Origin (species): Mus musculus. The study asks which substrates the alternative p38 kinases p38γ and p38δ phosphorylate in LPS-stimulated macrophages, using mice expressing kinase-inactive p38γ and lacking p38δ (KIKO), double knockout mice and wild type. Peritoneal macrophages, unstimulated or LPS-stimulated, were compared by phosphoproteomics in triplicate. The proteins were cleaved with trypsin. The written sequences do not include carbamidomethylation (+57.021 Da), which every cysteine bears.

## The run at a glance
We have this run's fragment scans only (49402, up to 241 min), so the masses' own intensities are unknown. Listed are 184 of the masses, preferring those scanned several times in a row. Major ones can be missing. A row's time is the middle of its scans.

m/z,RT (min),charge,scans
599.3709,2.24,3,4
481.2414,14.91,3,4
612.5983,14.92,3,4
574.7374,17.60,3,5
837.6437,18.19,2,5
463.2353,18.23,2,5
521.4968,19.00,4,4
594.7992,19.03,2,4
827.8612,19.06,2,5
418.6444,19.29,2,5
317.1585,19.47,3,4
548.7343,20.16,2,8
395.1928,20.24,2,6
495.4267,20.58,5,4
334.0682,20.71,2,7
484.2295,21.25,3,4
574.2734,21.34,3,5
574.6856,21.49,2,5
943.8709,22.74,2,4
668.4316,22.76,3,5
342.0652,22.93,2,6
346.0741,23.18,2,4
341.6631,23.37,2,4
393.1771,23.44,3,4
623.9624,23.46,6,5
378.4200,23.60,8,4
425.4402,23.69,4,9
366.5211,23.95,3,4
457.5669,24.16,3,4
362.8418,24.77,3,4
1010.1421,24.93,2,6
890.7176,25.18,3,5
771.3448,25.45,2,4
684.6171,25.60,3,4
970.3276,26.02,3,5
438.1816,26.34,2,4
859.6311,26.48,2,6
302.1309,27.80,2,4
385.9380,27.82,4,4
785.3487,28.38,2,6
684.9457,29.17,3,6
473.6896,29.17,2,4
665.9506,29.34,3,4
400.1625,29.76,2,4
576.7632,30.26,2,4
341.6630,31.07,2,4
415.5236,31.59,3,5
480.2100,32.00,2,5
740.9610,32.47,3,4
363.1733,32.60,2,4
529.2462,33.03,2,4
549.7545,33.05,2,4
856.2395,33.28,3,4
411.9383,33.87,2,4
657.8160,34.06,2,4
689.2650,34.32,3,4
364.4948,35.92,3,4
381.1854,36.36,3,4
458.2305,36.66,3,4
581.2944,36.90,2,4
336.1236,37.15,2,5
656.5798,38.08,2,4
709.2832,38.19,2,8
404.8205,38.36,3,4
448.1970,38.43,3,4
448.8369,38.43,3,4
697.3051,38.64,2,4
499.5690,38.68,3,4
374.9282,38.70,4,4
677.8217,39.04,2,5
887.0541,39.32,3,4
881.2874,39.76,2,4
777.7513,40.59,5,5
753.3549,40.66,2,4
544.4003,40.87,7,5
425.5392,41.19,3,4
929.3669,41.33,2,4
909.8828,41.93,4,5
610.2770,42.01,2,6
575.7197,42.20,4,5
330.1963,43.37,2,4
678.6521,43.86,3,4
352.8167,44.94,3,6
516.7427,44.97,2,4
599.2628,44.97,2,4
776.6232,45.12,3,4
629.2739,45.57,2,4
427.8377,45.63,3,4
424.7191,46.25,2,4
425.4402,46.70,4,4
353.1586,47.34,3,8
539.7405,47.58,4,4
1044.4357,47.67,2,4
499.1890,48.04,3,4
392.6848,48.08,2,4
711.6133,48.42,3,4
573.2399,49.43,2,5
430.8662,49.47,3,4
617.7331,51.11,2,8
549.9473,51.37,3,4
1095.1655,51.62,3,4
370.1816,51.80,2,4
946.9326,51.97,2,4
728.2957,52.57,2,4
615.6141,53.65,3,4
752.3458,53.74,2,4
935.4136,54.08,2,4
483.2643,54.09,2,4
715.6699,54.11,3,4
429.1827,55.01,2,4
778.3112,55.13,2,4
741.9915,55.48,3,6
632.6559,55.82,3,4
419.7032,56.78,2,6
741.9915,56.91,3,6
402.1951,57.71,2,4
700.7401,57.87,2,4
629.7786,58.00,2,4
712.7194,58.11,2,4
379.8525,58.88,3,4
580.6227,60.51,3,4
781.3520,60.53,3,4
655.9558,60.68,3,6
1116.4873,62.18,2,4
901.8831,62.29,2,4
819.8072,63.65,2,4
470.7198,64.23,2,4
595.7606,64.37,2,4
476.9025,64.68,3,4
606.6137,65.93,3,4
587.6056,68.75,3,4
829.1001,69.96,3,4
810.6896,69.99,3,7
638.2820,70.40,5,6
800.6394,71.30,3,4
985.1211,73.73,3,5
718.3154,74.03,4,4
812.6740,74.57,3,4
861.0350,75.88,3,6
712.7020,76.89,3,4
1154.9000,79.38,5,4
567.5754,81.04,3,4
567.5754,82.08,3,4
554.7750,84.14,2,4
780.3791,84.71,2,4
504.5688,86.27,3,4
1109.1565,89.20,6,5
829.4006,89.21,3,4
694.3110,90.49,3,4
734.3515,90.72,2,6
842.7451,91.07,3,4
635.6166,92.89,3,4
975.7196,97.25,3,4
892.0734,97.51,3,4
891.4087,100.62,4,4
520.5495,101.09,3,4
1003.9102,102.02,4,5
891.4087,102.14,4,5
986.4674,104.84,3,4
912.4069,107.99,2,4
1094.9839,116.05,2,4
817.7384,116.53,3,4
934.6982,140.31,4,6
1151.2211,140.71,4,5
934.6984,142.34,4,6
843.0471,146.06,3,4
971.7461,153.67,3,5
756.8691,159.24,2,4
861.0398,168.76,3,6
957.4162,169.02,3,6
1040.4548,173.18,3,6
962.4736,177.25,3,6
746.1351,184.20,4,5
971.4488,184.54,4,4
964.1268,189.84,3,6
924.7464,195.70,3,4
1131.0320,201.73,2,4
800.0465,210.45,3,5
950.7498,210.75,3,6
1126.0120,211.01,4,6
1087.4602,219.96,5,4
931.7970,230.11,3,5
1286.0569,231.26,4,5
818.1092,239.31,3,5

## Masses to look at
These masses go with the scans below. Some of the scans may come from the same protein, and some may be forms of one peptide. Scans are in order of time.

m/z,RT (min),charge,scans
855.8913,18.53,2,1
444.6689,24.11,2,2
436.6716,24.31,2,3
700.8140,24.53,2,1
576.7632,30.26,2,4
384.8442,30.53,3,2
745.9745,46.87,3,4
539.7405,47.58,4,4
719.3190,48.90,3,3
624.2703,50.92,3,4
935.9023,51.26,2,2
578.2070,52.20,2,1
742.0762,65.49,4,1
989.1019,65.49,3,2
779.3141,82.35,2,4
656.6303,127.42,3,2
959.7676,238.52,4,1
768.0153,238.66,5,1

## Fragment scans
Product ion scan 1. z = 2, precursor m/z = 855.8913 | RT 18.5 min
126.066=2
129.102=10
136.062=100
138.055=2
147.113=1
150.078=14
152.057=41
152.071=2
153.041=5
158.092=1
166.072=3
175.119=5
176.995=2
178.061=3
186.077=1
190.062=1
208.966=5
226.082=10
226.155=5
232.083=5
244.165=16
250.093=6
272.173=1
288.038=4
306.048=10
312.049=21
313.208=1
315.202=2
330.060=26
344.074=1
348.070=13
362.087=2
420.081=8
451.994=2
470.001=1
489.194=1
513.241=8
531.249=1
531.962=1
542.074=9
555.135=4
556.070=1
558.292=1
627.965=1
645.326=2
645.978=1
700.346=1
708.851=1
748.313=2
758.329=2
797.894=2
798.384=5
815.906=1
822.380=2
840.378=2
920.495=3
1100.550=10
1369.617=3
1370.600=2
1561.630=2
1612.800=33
Candidates, best first:
  KSGGGGS(+79.97)PETKSDQAPK, fair, 70%
  KS(+79.97)GGGGSPETKSDQAPK, speculative, 10%
  KSGGGGSPET(+79.97)KSDQAPK, speculative, 5%
The site of the modification is ambiguous.
Matched peaks (top candidate): y1-H2O = 129.102, y1 = 147.113, y2-H2O = 226.155, y2 = 244.165, y3 = 315.202, b7-H3PO4 = 513.241, y5 = 558.292, y6 = 645.326, y15++ = 748.313, b10-H3PO4 = 840.378, y10 = 1100.550, b15-H3PO4 = 1369.617

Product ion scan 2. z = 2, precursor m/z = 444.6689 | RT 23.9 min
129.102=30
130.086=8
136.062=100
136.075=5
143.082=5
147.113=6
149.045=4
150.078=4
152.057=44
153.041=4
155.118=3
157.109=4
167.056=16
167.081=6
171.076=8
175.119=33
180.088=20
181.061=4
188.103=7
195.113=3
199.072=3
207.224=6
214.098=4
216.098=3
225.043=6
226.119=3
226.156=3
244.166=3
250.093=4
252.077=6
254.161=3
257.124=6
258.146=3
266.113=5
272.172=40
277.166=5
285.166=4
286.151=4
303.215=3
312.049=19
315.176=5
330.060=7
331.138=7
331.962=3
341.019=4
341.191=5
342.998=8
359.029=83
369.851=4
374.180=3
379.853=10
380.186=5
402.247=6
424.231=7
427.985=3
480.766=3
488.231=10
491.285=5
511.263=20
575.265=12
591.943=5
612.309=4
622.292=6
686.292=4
Candidates, best first:
  NTSM(+15.99)S(+79.97)PR, good, 95%
Matched peaks: y1-H2O = 157.109, y1 = 175.119, a2 = 188.103, b2-NH3 = 199.072, b2 = 216.098, y2-H2O = 254.161, y2 = 272.172, y3-H3PO4 = 341.191, y4-H3PO4 = 488.231, y5-H3PO4 = 575.265

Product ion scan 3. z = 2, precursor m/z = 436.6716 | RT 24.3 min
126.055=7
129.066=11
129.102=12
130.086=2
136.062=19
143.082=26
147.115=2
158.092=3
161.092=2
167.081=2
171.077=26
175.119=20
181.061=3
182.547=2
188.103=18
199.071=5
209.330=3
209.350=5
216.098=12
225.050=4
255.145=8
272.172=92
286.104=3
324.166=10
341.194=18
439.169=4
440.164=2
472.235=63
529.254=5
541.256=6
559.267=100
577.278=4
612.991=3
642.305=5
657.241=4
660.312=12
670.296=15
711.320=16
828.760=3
Against scan 2, this peptide measures about 15.99 Da lighter. Recurring here: scan 2's b2, y1 and y2.
Candidates, best first:
  NTSMS(+79.97)PR, firm, 99%
Matched peaks: y1-NH3 = 158.092, y1 = 175.119, a2 = 188.103, b2-NH3 = 199.071, b2 = 216.098, y2-NH3 = 255.145, y2 = 272.172, b3-NH3 = 286.104, y3-H3PO4 = 341.194, y3 = 439.169, y4-H3PO4 = 472.235, y5-H3PO4 = 559.267, y5 = 657.241, y6-H3PO4 = 660.312

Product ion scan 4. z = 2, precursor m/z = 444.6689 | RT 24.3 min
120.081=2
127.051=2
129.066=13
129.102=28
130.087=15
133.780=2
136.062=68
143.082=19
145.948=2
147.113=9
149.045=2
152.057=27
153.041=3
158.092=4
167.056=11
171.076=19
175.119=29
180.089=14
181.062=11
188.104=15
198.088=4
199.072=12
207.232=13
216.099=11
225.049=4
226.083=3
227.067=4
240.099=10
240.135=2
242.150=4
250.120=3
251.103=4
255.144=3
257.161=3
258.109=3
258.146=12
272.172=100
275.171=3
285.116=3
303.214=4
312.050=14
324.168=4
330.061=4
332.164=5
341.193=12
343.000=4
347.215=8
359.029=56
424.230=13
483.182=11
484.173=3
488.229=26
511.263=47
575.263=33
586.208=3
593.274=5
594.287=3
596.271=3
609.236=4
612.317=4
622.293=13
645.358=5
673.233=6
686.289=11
Same precursor as scan 2 and at about the same time. Shared peaks include that scan's b2, y1 and y2.
Candidates, best first:
  NTSM(+15.99)S(+79.97)PR, firm, 99%
Matched peaks: y1-NH3 = 158.092, y1 = 175.119, a2 = 188.104, b2-H2O = 198.088, b2-NH3 = 199.072, b2 = 216.099, y2-NH3 = 255.144, y2 = 272.172, b3-H2O = 285.116, y3-H3PO4 = 341.193, y4-H3PO4 = 488.229, y5-H3PO4 = 575.263, y4 = 586.208, y5-CH4SO = 609.236, y5 = 673.233

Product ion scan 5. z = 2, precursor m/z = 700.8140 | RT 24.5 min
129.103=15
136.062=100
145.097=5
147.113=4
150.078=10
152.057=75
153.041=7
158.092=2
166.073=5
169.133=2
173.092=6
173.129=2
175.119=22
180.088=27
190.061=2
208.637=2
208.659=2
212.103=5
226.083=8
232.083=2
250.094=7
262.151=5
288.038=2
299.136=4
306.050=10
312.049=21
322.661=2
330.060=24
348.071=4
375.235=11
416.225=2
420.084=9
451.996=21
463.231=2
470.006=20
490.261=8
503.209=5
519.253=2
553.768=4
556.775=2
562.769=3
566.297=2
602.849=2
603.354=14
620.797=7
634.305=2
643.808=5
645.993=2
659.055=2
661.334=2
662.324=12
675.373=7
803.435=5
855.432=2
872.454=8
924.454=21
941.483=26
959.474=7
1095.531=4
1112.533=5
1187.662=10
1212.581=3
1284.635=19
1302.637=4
Candidates, best first:
  ATGNSS(+79.97)QGKDLSR, fair, 75%
  ATGNS(+79.97)SQGKDLSR, speculative, 15%
The site of the modification is ambiguous.
Matched peaks (top candidate): a2 = 145.097, y1-NH3 = 158.092, b2 = 173.092, y1 = 175.119, b3-H2O = 212.103, y2 = 262.151, y3 = 375.235, y4 = 490.261, y6 = 675.373, y7 = 803.435, y8-H3PO4 = 872.454

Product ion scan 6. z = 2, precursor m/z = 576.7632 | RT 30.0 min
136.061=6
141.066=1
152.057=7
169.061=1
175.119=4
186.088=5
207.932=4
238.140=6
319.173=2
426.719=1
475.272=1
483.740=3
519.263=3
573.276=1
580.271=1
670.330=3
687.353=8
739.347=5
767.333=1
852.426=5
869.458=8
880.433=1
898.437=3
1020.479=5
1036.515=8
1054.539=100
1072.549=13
Candidates, best first:
  ANLS(+79.97)PDRGSR, firm, 99%
Matched peaks: b2-NH3 = 169.061, y1 = 175.119, b2 = 186.088, y3 = 319.173, y4 = 475.272, y5-NH3 = 573.276, b6-H3PO4 = 580.271, y6-NH3 = 670.330, y6 = 687.353, y8-H3PO4 = 869.458, b9-H3PO4 = 880.433

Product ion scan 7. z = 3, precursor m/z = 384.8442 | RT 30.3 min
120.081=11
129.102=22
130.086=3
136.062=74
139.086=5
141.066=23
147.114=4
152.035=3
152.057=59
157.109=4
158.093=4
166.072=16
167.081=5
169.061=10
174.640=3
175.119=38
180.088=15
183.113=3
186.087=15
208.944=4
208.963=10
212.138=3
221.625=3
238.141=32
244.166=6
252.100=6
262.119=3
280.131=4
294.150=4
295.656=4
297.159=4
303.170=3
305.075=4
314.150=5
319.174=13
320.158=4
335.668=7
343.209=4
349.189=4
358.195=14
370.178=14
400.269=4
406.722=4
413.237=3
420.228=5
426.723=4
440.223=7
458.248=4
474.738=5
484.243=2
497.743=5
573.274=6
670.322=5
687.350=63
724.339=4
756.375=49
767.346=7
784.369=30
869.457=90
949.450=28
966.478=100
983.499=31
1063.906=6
The same neutral mass as scan 6, at another charge and at about the same time. Recurring here: that scan's b2, y1, y3 and y6.
Candidates, best first:
  ANLS(+79.97)PDRGSR, firm, 99%
Matched peaks: y1-H2O = 157.109, a2 = 158.093, b2-NH3 = 169.061, y1 = 175.119, b2 = 186.087, y4++ = 238.141, y5++ = 295.656, y3 = 319.174, y6-NH3++ = 335.668, y4-NH3 = 458.248, y5-NH3 = 573.274, y6-NH3 = 670.322, y6 = 687.350, y7-H3PO4 = 756.375, y8-H3PO4 = 869.457, y9-H3PO4 = 983.499

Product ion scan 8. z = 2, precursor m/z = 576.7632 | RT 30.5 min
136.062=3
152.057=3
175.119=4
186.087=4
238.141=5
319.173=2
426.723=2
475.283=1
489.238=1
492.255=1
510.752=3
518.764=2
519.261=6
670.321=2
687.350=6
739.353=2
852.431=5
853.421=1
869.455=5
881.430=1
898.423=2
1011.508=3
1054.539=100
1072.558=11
The same precursor as scan 6 and at about the same time. The peaks in common include scan 6's b2, y1, y3 and y6.
Candidates, best first:
  ANLS(+79.97)PDRGSR, good, 90%
Matched peaks: y1 = 175.119, b2 = 186.087, y3 = 319.173, y9-H3PO4++ = 492.255, y6-NH3 = 670.321, y6 = 687.350, y8-H3PO4 = 869.455

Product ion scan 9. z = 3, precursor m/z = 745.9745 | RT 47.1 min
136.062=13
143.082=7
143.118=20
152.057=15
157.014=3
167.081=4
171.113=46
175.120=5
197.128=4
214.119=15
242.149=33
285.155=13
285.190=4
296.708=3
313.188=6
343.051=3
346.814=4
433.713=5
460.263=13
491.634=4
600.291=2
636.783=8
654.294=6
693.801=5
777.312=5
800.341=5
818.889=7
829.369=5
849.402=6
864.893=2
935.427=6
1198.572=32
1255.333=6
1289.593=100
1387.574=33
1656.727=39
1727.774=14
Candidates, best first:
  VAAAAGSGPS(+79.97)PPCS(+79.97)PGHDRER, fair, 70%
  VAAAAGS(+79.97)GPS(+79.97)PPCSPGHDRER, speculative, 15%
  VAAAAGS(+79.97)GPSPPCS(+79.97)PGHDRER, speculative, 5%
The site of the modification is ambiguous.
Matched peaks (top candidate): int(AA) = 143.082, a2 = 143.118, b2 = 171.113, y1 = 175.120, int(AAA) = 214.119, b3 = 242.149, int(AAAA) = 285.155, a4 = 285.190, b4 = 313.188, y7++ = 433.713, y3 = 460.263, y13-H3PO4++ = 777.312, y7-NH3 = 849.402, y11-H3PO4 = 1289.593, y11 = 1387.574

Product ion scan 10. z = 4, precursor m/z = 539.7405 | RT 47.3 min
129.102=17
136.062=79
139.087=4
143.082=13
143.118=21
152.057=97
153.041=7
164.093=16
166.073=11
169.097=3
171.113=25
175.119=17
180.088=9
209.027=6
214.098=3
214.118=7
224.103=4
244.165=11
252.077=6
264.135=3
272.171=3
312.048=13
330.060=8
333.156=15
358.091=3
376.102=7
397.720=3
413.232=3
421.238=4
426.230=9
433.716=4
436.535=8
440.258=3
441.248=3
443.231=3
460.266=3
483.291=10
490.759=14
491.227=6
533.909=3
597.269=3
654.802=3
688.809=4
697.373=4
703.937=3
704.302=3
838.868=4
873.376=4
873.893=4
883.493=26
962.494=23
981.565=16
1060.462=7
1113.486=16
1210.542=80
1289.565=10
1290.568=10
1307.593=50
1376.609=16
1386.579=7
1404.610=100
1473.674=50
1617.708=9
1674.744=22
Candidates, best first:
  VAAAAGSGPS(+79.97)PPCSPGHDRER, firm, 98%
Matched peaks: a2 = 143.118, b2 = 171.113, y1 = 175.119, int(AAA) = 214.118, y7++ = 433.716, y11+++ = 436.535, b6 = 441.248, y3 = 460.266, y12-H3PO4++ = 688.809, y9 = 1113.486, y10 = 1210.542, y11-NH3 = 1290.568, y11 = 1307.593, y12-H3PO4 = 1376.609, y13-H3PO4 = 1473.674, y15-H3PO4 = 1617.708, y16-H3PO4 = 1674.744

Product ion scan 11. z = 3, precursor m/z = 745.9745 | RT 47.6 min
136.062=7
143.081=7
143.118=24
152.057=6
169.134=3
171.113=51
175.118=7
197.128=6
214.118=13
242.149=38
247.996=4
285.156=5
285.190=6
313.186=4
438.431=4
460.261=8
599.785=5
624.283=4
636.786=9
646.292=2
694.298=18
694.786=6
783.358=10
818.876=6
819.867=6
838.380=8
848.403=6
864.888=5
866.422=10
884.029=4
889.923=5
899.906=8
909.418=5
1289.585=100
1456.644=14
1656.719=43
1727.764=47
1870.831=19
Compared with scan 10, this peptide measures about 79.97 Da heavier. Shared peaks include scan 10's b2, y1 and y3.
Candidates, best first:
  VAAAAGSGPS(+79.97)PPCS(+79.97)PGHDRER, tentative, 60%
  VAAAAGS(+79.97)GPSPPCS(+79.97)PGHDRER, speculative, 25%
  VAAAAGS(+79.97)GPS(+79.97)PPCSPGHDRER, speculative, 5%
The site of the modification is ambiguous.
Matched peaks (top candidate): int(AA) = 143.081, a2 = 143.118, b2 = 171.113, y1 = 175.118, int(AAA) = 214.118, b3 = 242.149, int(AAAA) = 285.156, a4 = 285.190, b4 = 313.186, y3 = 460.261, y7-H2O = 848.403, y7 = 866.422, y11-H3PO4 = 1289.585

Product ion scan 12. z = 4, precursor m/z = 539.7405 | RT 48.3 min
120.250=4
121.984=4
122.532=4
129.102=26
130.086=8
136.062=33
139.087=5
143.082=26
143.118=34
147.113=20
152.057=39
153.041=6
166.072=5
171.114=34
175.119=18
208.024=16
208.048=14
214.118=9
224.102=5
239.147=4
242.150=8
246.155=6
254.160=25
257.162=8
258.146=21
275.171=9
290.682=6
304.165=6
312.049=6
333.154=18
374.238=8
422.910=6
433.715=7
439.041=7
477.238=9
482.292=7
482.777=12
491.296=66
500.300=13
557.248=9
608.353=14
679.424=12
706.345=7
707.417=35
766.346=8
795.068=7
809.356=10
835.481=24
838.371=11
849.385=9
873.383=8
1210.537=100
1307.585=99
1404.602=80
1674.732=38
Candidates, best first:
  VAAAAGS(+79.97)GPSPPCSPGHDRER, tentative, 50%
  VAAAAGSGPS(+79.97)PPCSPGHDRER, tentative, 50%
The site of the modification is ambiguous.
Matched peaks (top candidate): a2 = 143.118, b2 = 171.114, y1 = 175.119, int(AAA) = 214.118, b3 = 242.150, y2 = 304.165, y7++ = 433.715, y8++ = 477.238, y9++ = 557.248, y14-NH3++ = 766.346, y15-H3PO4++ = 809.356, y7-NH3 = 849.385, y17-H3PO4++ = 873.383, y10 = 1210.537, y11 = 1307.585, y16-H3PO4 = 1674.732

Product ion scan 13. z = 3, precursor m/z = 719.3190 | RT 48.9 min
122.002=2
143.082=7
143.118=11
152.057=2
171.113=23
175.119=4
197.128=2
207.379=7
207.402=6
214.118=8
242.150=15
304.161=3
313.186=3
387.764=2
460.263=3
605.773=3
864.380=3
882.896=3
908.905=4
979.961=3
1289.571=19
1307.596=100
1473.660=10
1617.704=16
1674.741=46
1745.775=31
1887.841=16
Same neutral mass as scan 10, at another charge, but 2 min later. The peaks in common include that scan's b2, y1, y3 and y11.
Candidates, best first:
  VAAAAGSGPS(+79.97)PPCSPGHDRER, fair, 80%
  VAAAAGS(+79.97)GPSPPCSPGHDRER, speculative, 15%
The site of the modification is ambiguous.
Matched peaks (top candidate): int(AA) = 143.082, a2 = 143.118, b2 = 171.113, y1 = 175.119, int(AAA) = 214.118, b3 = 242.150, y2 = 304.161, b4 = 313.186, y3 = 460.263, y10++ = 605.773, y18-H3PO4++ = 908.905, y11 = 1307.596, y13-H3PO4 = 1473.660, y16-H3PO4 = 1674.741, y17-H3PO4 = 1745.775, y19-H3PO4 = 1887.841

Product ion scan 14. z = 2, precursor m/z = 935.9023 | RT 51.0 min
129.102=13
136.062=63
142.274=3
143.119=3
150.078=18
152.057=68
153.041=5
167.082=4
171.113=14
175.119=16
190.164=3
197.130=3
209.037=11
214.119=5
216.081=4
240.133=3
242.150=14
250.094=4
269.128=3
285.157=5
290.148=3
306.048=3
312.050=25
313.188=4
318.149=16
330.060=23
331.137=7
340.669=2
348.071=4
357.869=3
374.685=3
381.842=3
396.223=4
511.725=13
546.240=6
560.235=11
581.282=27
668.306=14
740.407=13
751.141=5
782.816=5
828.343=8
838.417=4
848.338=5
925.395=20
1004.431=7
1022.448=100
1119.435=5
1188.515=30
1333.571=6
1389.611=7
Compared with scan 10, this peptide measures about 285.14 Da lighter. Shared peaks include that scan's b2 and y1. Moved by the same mass: scan 10's y9 to 828.343 (y7 here), y10 to 925.395 (y8 here), y11 to 1022.448 (y9 here).
Candidates, best first:
  VAAAAGSGPS(+79.97)PPCSPGHDR, firm, 99%
Matched peaks: a2 = 143.119, b2 = 171.113, y1 = 175.119, int(AAA) = 214.119, b3 = 242.150, int(AAAA) = 285.157, y2 = 290.148, b4 = 313.188, y9++ = 511.725, y10-H3PO4++ = 546.240, y5 = 581.282, y6 = 668.306, y7 = 828.343, y8 = 925.395, y9-H2O = 1004.431, y9 = 1022.448, y11-H3PO4 = 1188.515, y14-H3PO4 = 1389.611

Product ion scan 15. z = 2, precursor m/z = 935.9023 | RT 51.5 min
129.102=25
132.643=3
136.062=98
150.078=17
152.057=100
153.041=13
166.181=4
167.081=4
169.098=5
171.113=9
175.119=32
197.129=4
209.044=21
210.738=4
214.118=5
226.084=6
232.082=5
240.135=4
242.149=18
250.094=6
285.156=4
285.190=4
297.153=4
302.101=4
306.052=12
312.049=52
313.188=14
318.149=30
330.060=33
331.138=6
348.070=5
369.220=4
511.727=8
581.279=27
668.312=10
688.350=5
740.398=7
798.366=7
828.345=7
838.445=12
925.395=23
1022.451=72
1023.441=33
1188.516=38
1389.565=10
The same precursor as scan 14 and at about the same time. Recurring here: scan 14's b4, y1, y5, y6, y7, y8, y9 and y9++.
Candidates, best first:
  VAAAAGSGPS(+79.97)PPCSPGHDR, firm, 99%
Matched peaks: b2 = 171.113, y1 = 175.119, int(AAA) = 214.118, b3 = 242.149, int(AAAA) = 285.156, a4 = 285.190, b4 = 313.188, y9++ = 511.727, y5 = 581.279, y6 = 668.312, y7 = 828.345, y8 = 925.395, y9 = 1022.451, y11-H3PO4 = 1188.516

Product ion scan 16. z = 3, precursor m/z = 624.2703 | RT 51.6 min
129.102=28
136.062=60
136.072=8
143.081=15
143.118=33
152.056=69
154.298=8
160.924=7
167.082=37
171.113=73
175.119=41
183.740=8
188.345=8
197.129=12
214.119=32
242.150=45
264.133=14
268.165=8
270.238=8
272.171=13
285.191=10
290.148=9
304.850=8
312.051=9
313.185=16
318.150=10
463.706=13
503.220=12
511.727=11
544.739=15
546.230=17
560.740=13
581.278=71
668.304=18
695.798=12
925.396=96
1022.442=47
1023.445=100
Same neutral mass as scan 14, in a different charge state. The peaks in common include that scan's b4, y1, y2, y5, y6, y8, y9 and y9++.
Candidates, best first:
  VAAAAGSGPS(+79.97)PPCSPGHDR, good, 85%
  VAAAAGS(+79.97)GPSPPCSPGHDR, speculative, 15%
The site of the modification is ambiguous.
Matched peaks (top candidate): int(AA) = 143.081, a2 = 143.118, b2 = 171.113, y1 = 175.119, int(AAA) = 214.119, b3 = 242.150, a4 = 285.191, y2 = 290.148, b4 = 313.185, y9++ = 511.727, y10-H3PO4++ = 546.230, y5 = 581.278, y6 = 668.304, y8 = 925.396, y9 = 1022.442

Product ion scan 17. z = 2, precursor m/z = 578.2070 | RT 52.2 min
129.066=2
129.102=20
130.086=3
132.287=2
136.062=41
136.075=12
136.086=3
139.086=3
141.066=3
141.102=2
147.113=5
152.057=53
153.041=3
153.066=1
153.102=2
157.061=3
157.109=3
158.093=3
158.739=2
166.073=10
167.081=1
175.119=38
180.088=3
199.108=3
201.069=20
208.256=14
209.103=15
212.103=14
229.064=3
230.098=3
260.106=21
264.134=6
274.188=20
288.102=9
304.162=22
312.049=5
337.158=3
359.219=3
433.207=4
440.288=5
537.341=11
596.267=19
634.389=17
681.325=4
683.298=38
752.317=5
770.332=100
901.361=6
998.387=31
Candidates, best first:
  SS(+79.97)MSSYEER, tentative, 60%
  S(+79.97)SMSSYEER, speculative, 35%
The site of the modification is ambiguous.
Matched peaks (top candidate): Y immonium = 136.075, b2-H3PO4 = 157.061, y1-H2O = 157.109, y1-NH3 = 158.093, y1 = 175.119, b3-H3PO4 = 288.102, y2 = 304.162, y3 = 433.207, y4 = 596.267, y5 = 683.298, y6-H2O = 752.317, y6 = 770.332

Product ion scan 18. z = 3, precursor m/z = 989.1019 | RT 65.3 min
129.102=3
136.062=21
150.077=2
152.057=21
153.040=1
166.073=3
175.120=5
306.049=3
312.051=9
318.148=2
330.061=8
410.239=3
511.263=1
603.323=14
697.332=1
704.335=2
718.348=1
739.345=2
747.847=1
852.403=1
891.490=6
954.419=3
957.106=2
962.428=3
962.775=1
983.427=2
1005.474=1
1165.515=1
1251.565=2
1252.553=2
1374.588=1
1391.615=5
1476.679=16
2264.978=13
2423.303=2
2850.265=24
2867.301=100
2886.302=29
Candidates, best first:
  RGPAEGEEAGPAERS(+79.97)PECSTVDGGSQVR, good, 85%
  another sequence or form, speculative, 15%
Matched peaks: y1 = 175.120, b5 = 511.263, y6 = 603.323, b7 = 697.332, b14++ = 704.335, y7 = 718.348, b10 = 954.419, precursor-NH3+++ = 983.427, y11 = 1165.515, b13 = 1251.565, y13-NH3 = 1374.588, y13 = 1391.615, b15-H3PO4 = 1476.679, b22-H3PO4 = 2264.978

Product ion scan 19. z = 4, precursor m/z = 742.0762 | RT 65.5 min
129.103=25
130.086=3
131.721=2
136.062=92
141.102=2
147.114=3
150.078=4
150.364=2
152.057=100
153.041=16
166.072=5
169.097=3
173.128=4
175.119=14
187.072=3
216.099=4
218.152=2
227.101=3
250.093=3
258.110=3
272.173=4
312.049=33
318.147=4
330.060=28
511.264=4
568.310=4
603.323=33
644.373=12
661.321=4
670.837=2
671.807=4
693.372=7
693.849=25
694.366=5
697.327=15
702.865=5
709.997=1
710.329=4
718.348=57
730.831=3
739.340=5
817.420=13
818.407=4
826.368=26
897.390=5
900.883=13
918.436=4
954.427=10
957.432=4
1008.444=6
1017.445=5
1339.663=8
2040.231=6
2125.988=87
Same neutral mass as scan 18, in a different charge state and at about the same time. Shared peaks include scan 18's b5, b7, b10, y1, y6 and y7.
Candidates, best first:
  RGPAEGEEAGPAERS(+79.97)PECSTVDGGSQVR, good, 85%
  another sequence or form, speculative, 15%
Matched peaks: y1 = 175.119, int(AEG) = 258.110, b5 = 511.264, y6 = 603.323, b7 = 697.327, y7 = 718.348, y14-H3PO4++ = 730.831, y8 = 817.420, b8 = 826.368, b17++ = 900.883, b10 = 954.427, y18-H3PO4++ = 957.432

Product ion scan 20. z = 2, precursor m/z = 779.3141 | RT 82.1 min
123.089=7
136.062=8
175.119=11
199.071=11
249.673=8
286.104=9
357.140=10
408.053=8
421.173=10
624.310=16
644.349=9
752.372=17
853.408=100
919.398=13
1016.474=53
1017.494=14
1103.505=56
Candidates, best first:
  S(+79.97)ASESYTQSFQSR, tentative, 60%
  SAS(+79.97)ESYTQSFQSR, speculative, 35%
The site of the modification is ambiguous.
Matched peaks (top candidate): y1 = 175.119, b4-H3PO4 = 357.140, y5 = 624.310, y6 = 752.372, y7 = 853.408, y8 = 1016.474, y9 = 1103.505

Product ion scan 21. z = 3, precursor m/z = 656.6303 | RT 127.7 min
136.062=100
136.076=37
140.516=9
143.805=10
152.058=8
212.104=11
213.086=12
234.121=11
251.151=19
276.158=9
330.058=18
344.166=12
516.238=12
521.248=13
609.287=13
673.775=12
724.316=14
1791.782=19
Candidates, best first:
  LHS(+79.97)SNPNLSTLDFGEEK, speculative, 35%
  LHSS(+79.97)NPNLSTLDFGEEK, speculative, 35%
  LHSSNPNLS(+79.97)TLDFGEEK, speculative, 15%
  another sequence or form, speculative, 15%
The site of the modification is ambiguous.
Matched peaks (top candidate): b2 = 251.151, y2 = 276.158, b5-H3PO4 = 521.248, y5 = 609.287, y6 = 724.316

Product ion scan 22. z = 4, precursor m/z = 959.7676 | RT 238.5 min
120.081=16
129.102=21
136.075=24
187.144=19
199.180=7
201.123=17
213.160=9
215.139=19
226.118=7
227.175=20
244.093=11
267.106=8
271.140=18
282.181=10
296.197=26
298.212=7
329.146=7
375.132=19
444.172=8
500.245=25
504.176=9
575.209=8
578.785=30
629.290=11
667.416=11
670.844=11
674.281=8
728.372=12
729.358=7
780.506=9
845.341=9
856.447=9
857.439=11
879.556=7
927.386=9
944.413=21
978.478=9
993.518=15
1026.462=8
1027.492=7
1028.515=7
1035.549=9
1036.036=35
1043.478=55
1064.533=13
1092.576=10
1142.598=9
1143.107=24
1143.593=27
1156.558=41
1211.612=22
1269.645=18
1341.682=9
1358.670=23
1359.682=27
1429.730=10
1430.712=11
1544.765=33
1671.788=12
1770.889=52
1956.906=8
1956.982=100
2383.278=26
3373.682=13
Candidates, best first:
  MDQEAVGNVVLLALVTLISVVQNAFFAHKVEHESK, firm, 99%
Matched peaks: F immonium = 120.081, y1-H2O = 129.102, int(TL-CO) = 187.144, int(LL-CO) = 199.180, int(VT) = 201.123, int(VL) = 213.160, int(TL) = 215.139, int(LL) = 227.175, int(DQ) = 244.093, int(EH) = 267.106, int(VGN) = 271.140, int(LLA) = 298.212, int(QEA) = 329.146, b3 = 375.132, int(DQEA) = 444.172, y4 = 500.245, b4 = 504.176, b5 = 575.209, y5 = 629.290, y11-H2O++ = 670.844, b6 = 674.281, b8 = 845.341, y7 = 856.447, b9-NH3 = 927.386, b9 = 944.413, y8 = 993.518, b10-NH3 = 1026.462, y18++ = 1035.549, b10 = 1043.478, y9 = 1064.533, y20++ = 1142.598, b11 = 1156.558, y10 = 1211.612, b12 = 1269.645, y11-NH3 = 1341.682, y11 = 1358.670, y11 isotope = 1359.682, y12 = 1429.730, y15 = 1770.889, y17 = 1956.982, y21 = 2383.278

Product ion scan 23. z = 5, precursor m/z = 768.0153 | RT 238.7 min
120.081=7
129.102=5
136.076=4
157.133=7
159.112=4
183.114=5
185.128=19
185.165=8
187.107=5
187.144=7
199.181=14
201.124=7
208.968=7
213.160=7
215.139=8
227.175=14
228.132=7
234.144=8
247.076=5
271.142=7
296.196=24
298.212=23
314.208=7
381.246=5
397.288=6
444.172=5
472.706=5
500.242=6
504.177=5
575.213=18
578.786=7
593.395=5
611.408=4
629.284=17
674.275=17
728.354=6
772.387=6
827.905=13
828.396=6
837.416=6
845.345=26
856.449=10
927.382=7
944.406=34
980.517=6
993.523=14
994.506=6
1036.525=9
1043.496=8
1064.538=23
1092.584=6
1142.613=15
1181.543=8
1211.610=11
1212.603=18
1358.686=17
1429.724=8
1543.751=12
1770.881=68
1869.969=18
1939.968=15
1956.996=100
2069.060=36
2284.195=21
The same neutral mass as scan 22, at another charge and at about the same time. The peaks in common include that scan's y8, y9, y10, y11, y12, y15, y17 and y20++.
Candidates, best first:
  MDQEAVGNVVLLALVTLISVVQNAFFAHKVEHESK, firm, 99%
Matched peaks: F immonium = 120.081, y1-H2O = 129.102, int(LA-CO) = 157.133, int(SV-CO) = 159.112, int(VT-H2O) = 183.114, int(LA) = 185.128, int(VL-CO) = 185.165, int(SV) = 187.107, int(TL-CO) = 187.144, int(LL-CO) = 199.181, int(VT) = 201.124, int(VL) = 213.160, int(TL) = 215.139, int(LL) = 227.175, int(VQ) = 228.132, y2 = 234.144, b2 = 247.076, int(VGN) = 271.142, int(LVT-H2O) = 296.196, int(LLA) = 298.212, int(LVT) = 314.208, int(DQEA) = 444.172, y4 = 500.242, b4 = 504.177, b5 = 575.213, y5 = 629.284, b6 = 674.275, y6 = 728.354, y13++ = 772.387, y14-NH3++ = 827.905, b8 = 845.345, y7 = 856.449, b9-NH3 = 927.382, b9 = 944.406, y8 = 993.523, b10 = 1043.496, y9 = 1064.538, y20++ = 1142.613, y10 = 1211.610, y11 = 1358.686, y12 = 1429.724, y13 = 1543.751, y15 = 1770.881, y16 = 1869.969, y17-NH3 = 1939.968, y17 = 1956.996, y20 = 2284.195

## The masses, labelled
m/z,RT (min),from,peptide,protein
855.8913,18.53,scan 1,KSGGGGS(+79.97)PETKSDQAPK (site uncertain),Xylt1
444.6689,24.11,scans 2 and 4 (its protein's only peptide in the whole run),NTSM(+15.99)S(+79.97)PR,Ube2j1 (rests on one peptide)
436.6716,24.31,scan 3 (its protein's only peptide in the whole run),NTSMS(+79.97)PR,Ube2j1 (rests on one peptide)
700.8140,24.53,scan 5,ATGNSS(+79.97)QGKDLSR (site uncertain),Xylt1
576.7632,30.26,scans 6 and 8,ANLS(+79.97)PDRGSR,Zc3h18
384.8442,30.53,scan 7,ANLS(+79.97)PDRGSR,Zc3h18
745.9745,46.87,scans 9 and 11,VAAAAGSGPS(+79.97)PPCS(+79.97)PGHDRER (site uncertain),Pi4k2a
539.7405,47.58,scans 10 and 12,VAAAAGSGPS(+79.97)PPCSPGHDRER,Pi4k2a
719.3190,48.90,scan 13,VAAAAGSGPS(+79.97)PPCSPGHDRER (site uncertain),Pi4k2a
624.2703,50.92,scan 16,VAAAAGSGPS(+79.97)PPCSPGHDR (site uncertain),Pi4k2a
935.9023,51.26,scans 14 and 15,VAAAAGSGPS(+79.97)PPCSPGHDR,Pi4k2a
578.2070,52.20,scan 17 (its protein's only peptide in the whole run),SS(+79.97)MSSYEER (site uncertain),Fez2 (rests on one peptide)
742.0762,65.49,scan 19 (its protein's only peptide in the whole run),RGPAEGEEAGPAERS(+79.97)PECSTVDGGSQVR,Ppp1r12c (rests on one peptide)
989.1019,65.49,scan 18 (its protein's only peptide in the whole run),RGPAEGEEAGPAERS(+79.97)PECSTVDGGSQVR,Ppp1r12c (rests on one peptide)
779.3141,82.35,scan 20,S(+79.97)ASESYTQSFQSR (site uncertain),Pi4k2a
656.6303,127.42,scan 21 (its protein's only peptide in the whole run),LHS(+79.97)SNPNLSTLDFGEEK (site uncertain),Osbpl3 (rests on one peptide)
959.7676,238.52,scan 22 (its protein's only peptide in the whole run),MDQEAVGNVVLLALVTLISVVQNAFFAHKVEHESK,Alox5ap (rests on one peptide)
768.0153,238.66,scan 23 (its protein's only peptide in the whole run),MDQEAVGNVVLLALVTLISVVQNAFFAHKVEHESK,Alox5ap (rests on one peptide)

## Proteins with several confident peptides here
- Scans 1 and 5: 2 peptides of Xylosyltransferase 1 (Xylt1, Q811B1). These scans cover residues 216-228 and 234-250 of its 953 residues.
- Scans 9, 10, 11, 12, 13, 14, 15, 16 and 20: 3 peptides of Phosphatidylinositol 4-kinase type 2-alpha (Pi4k2a, Q2TBE6). These scans cover residues 38-58 and 460-472 of its 479 residues.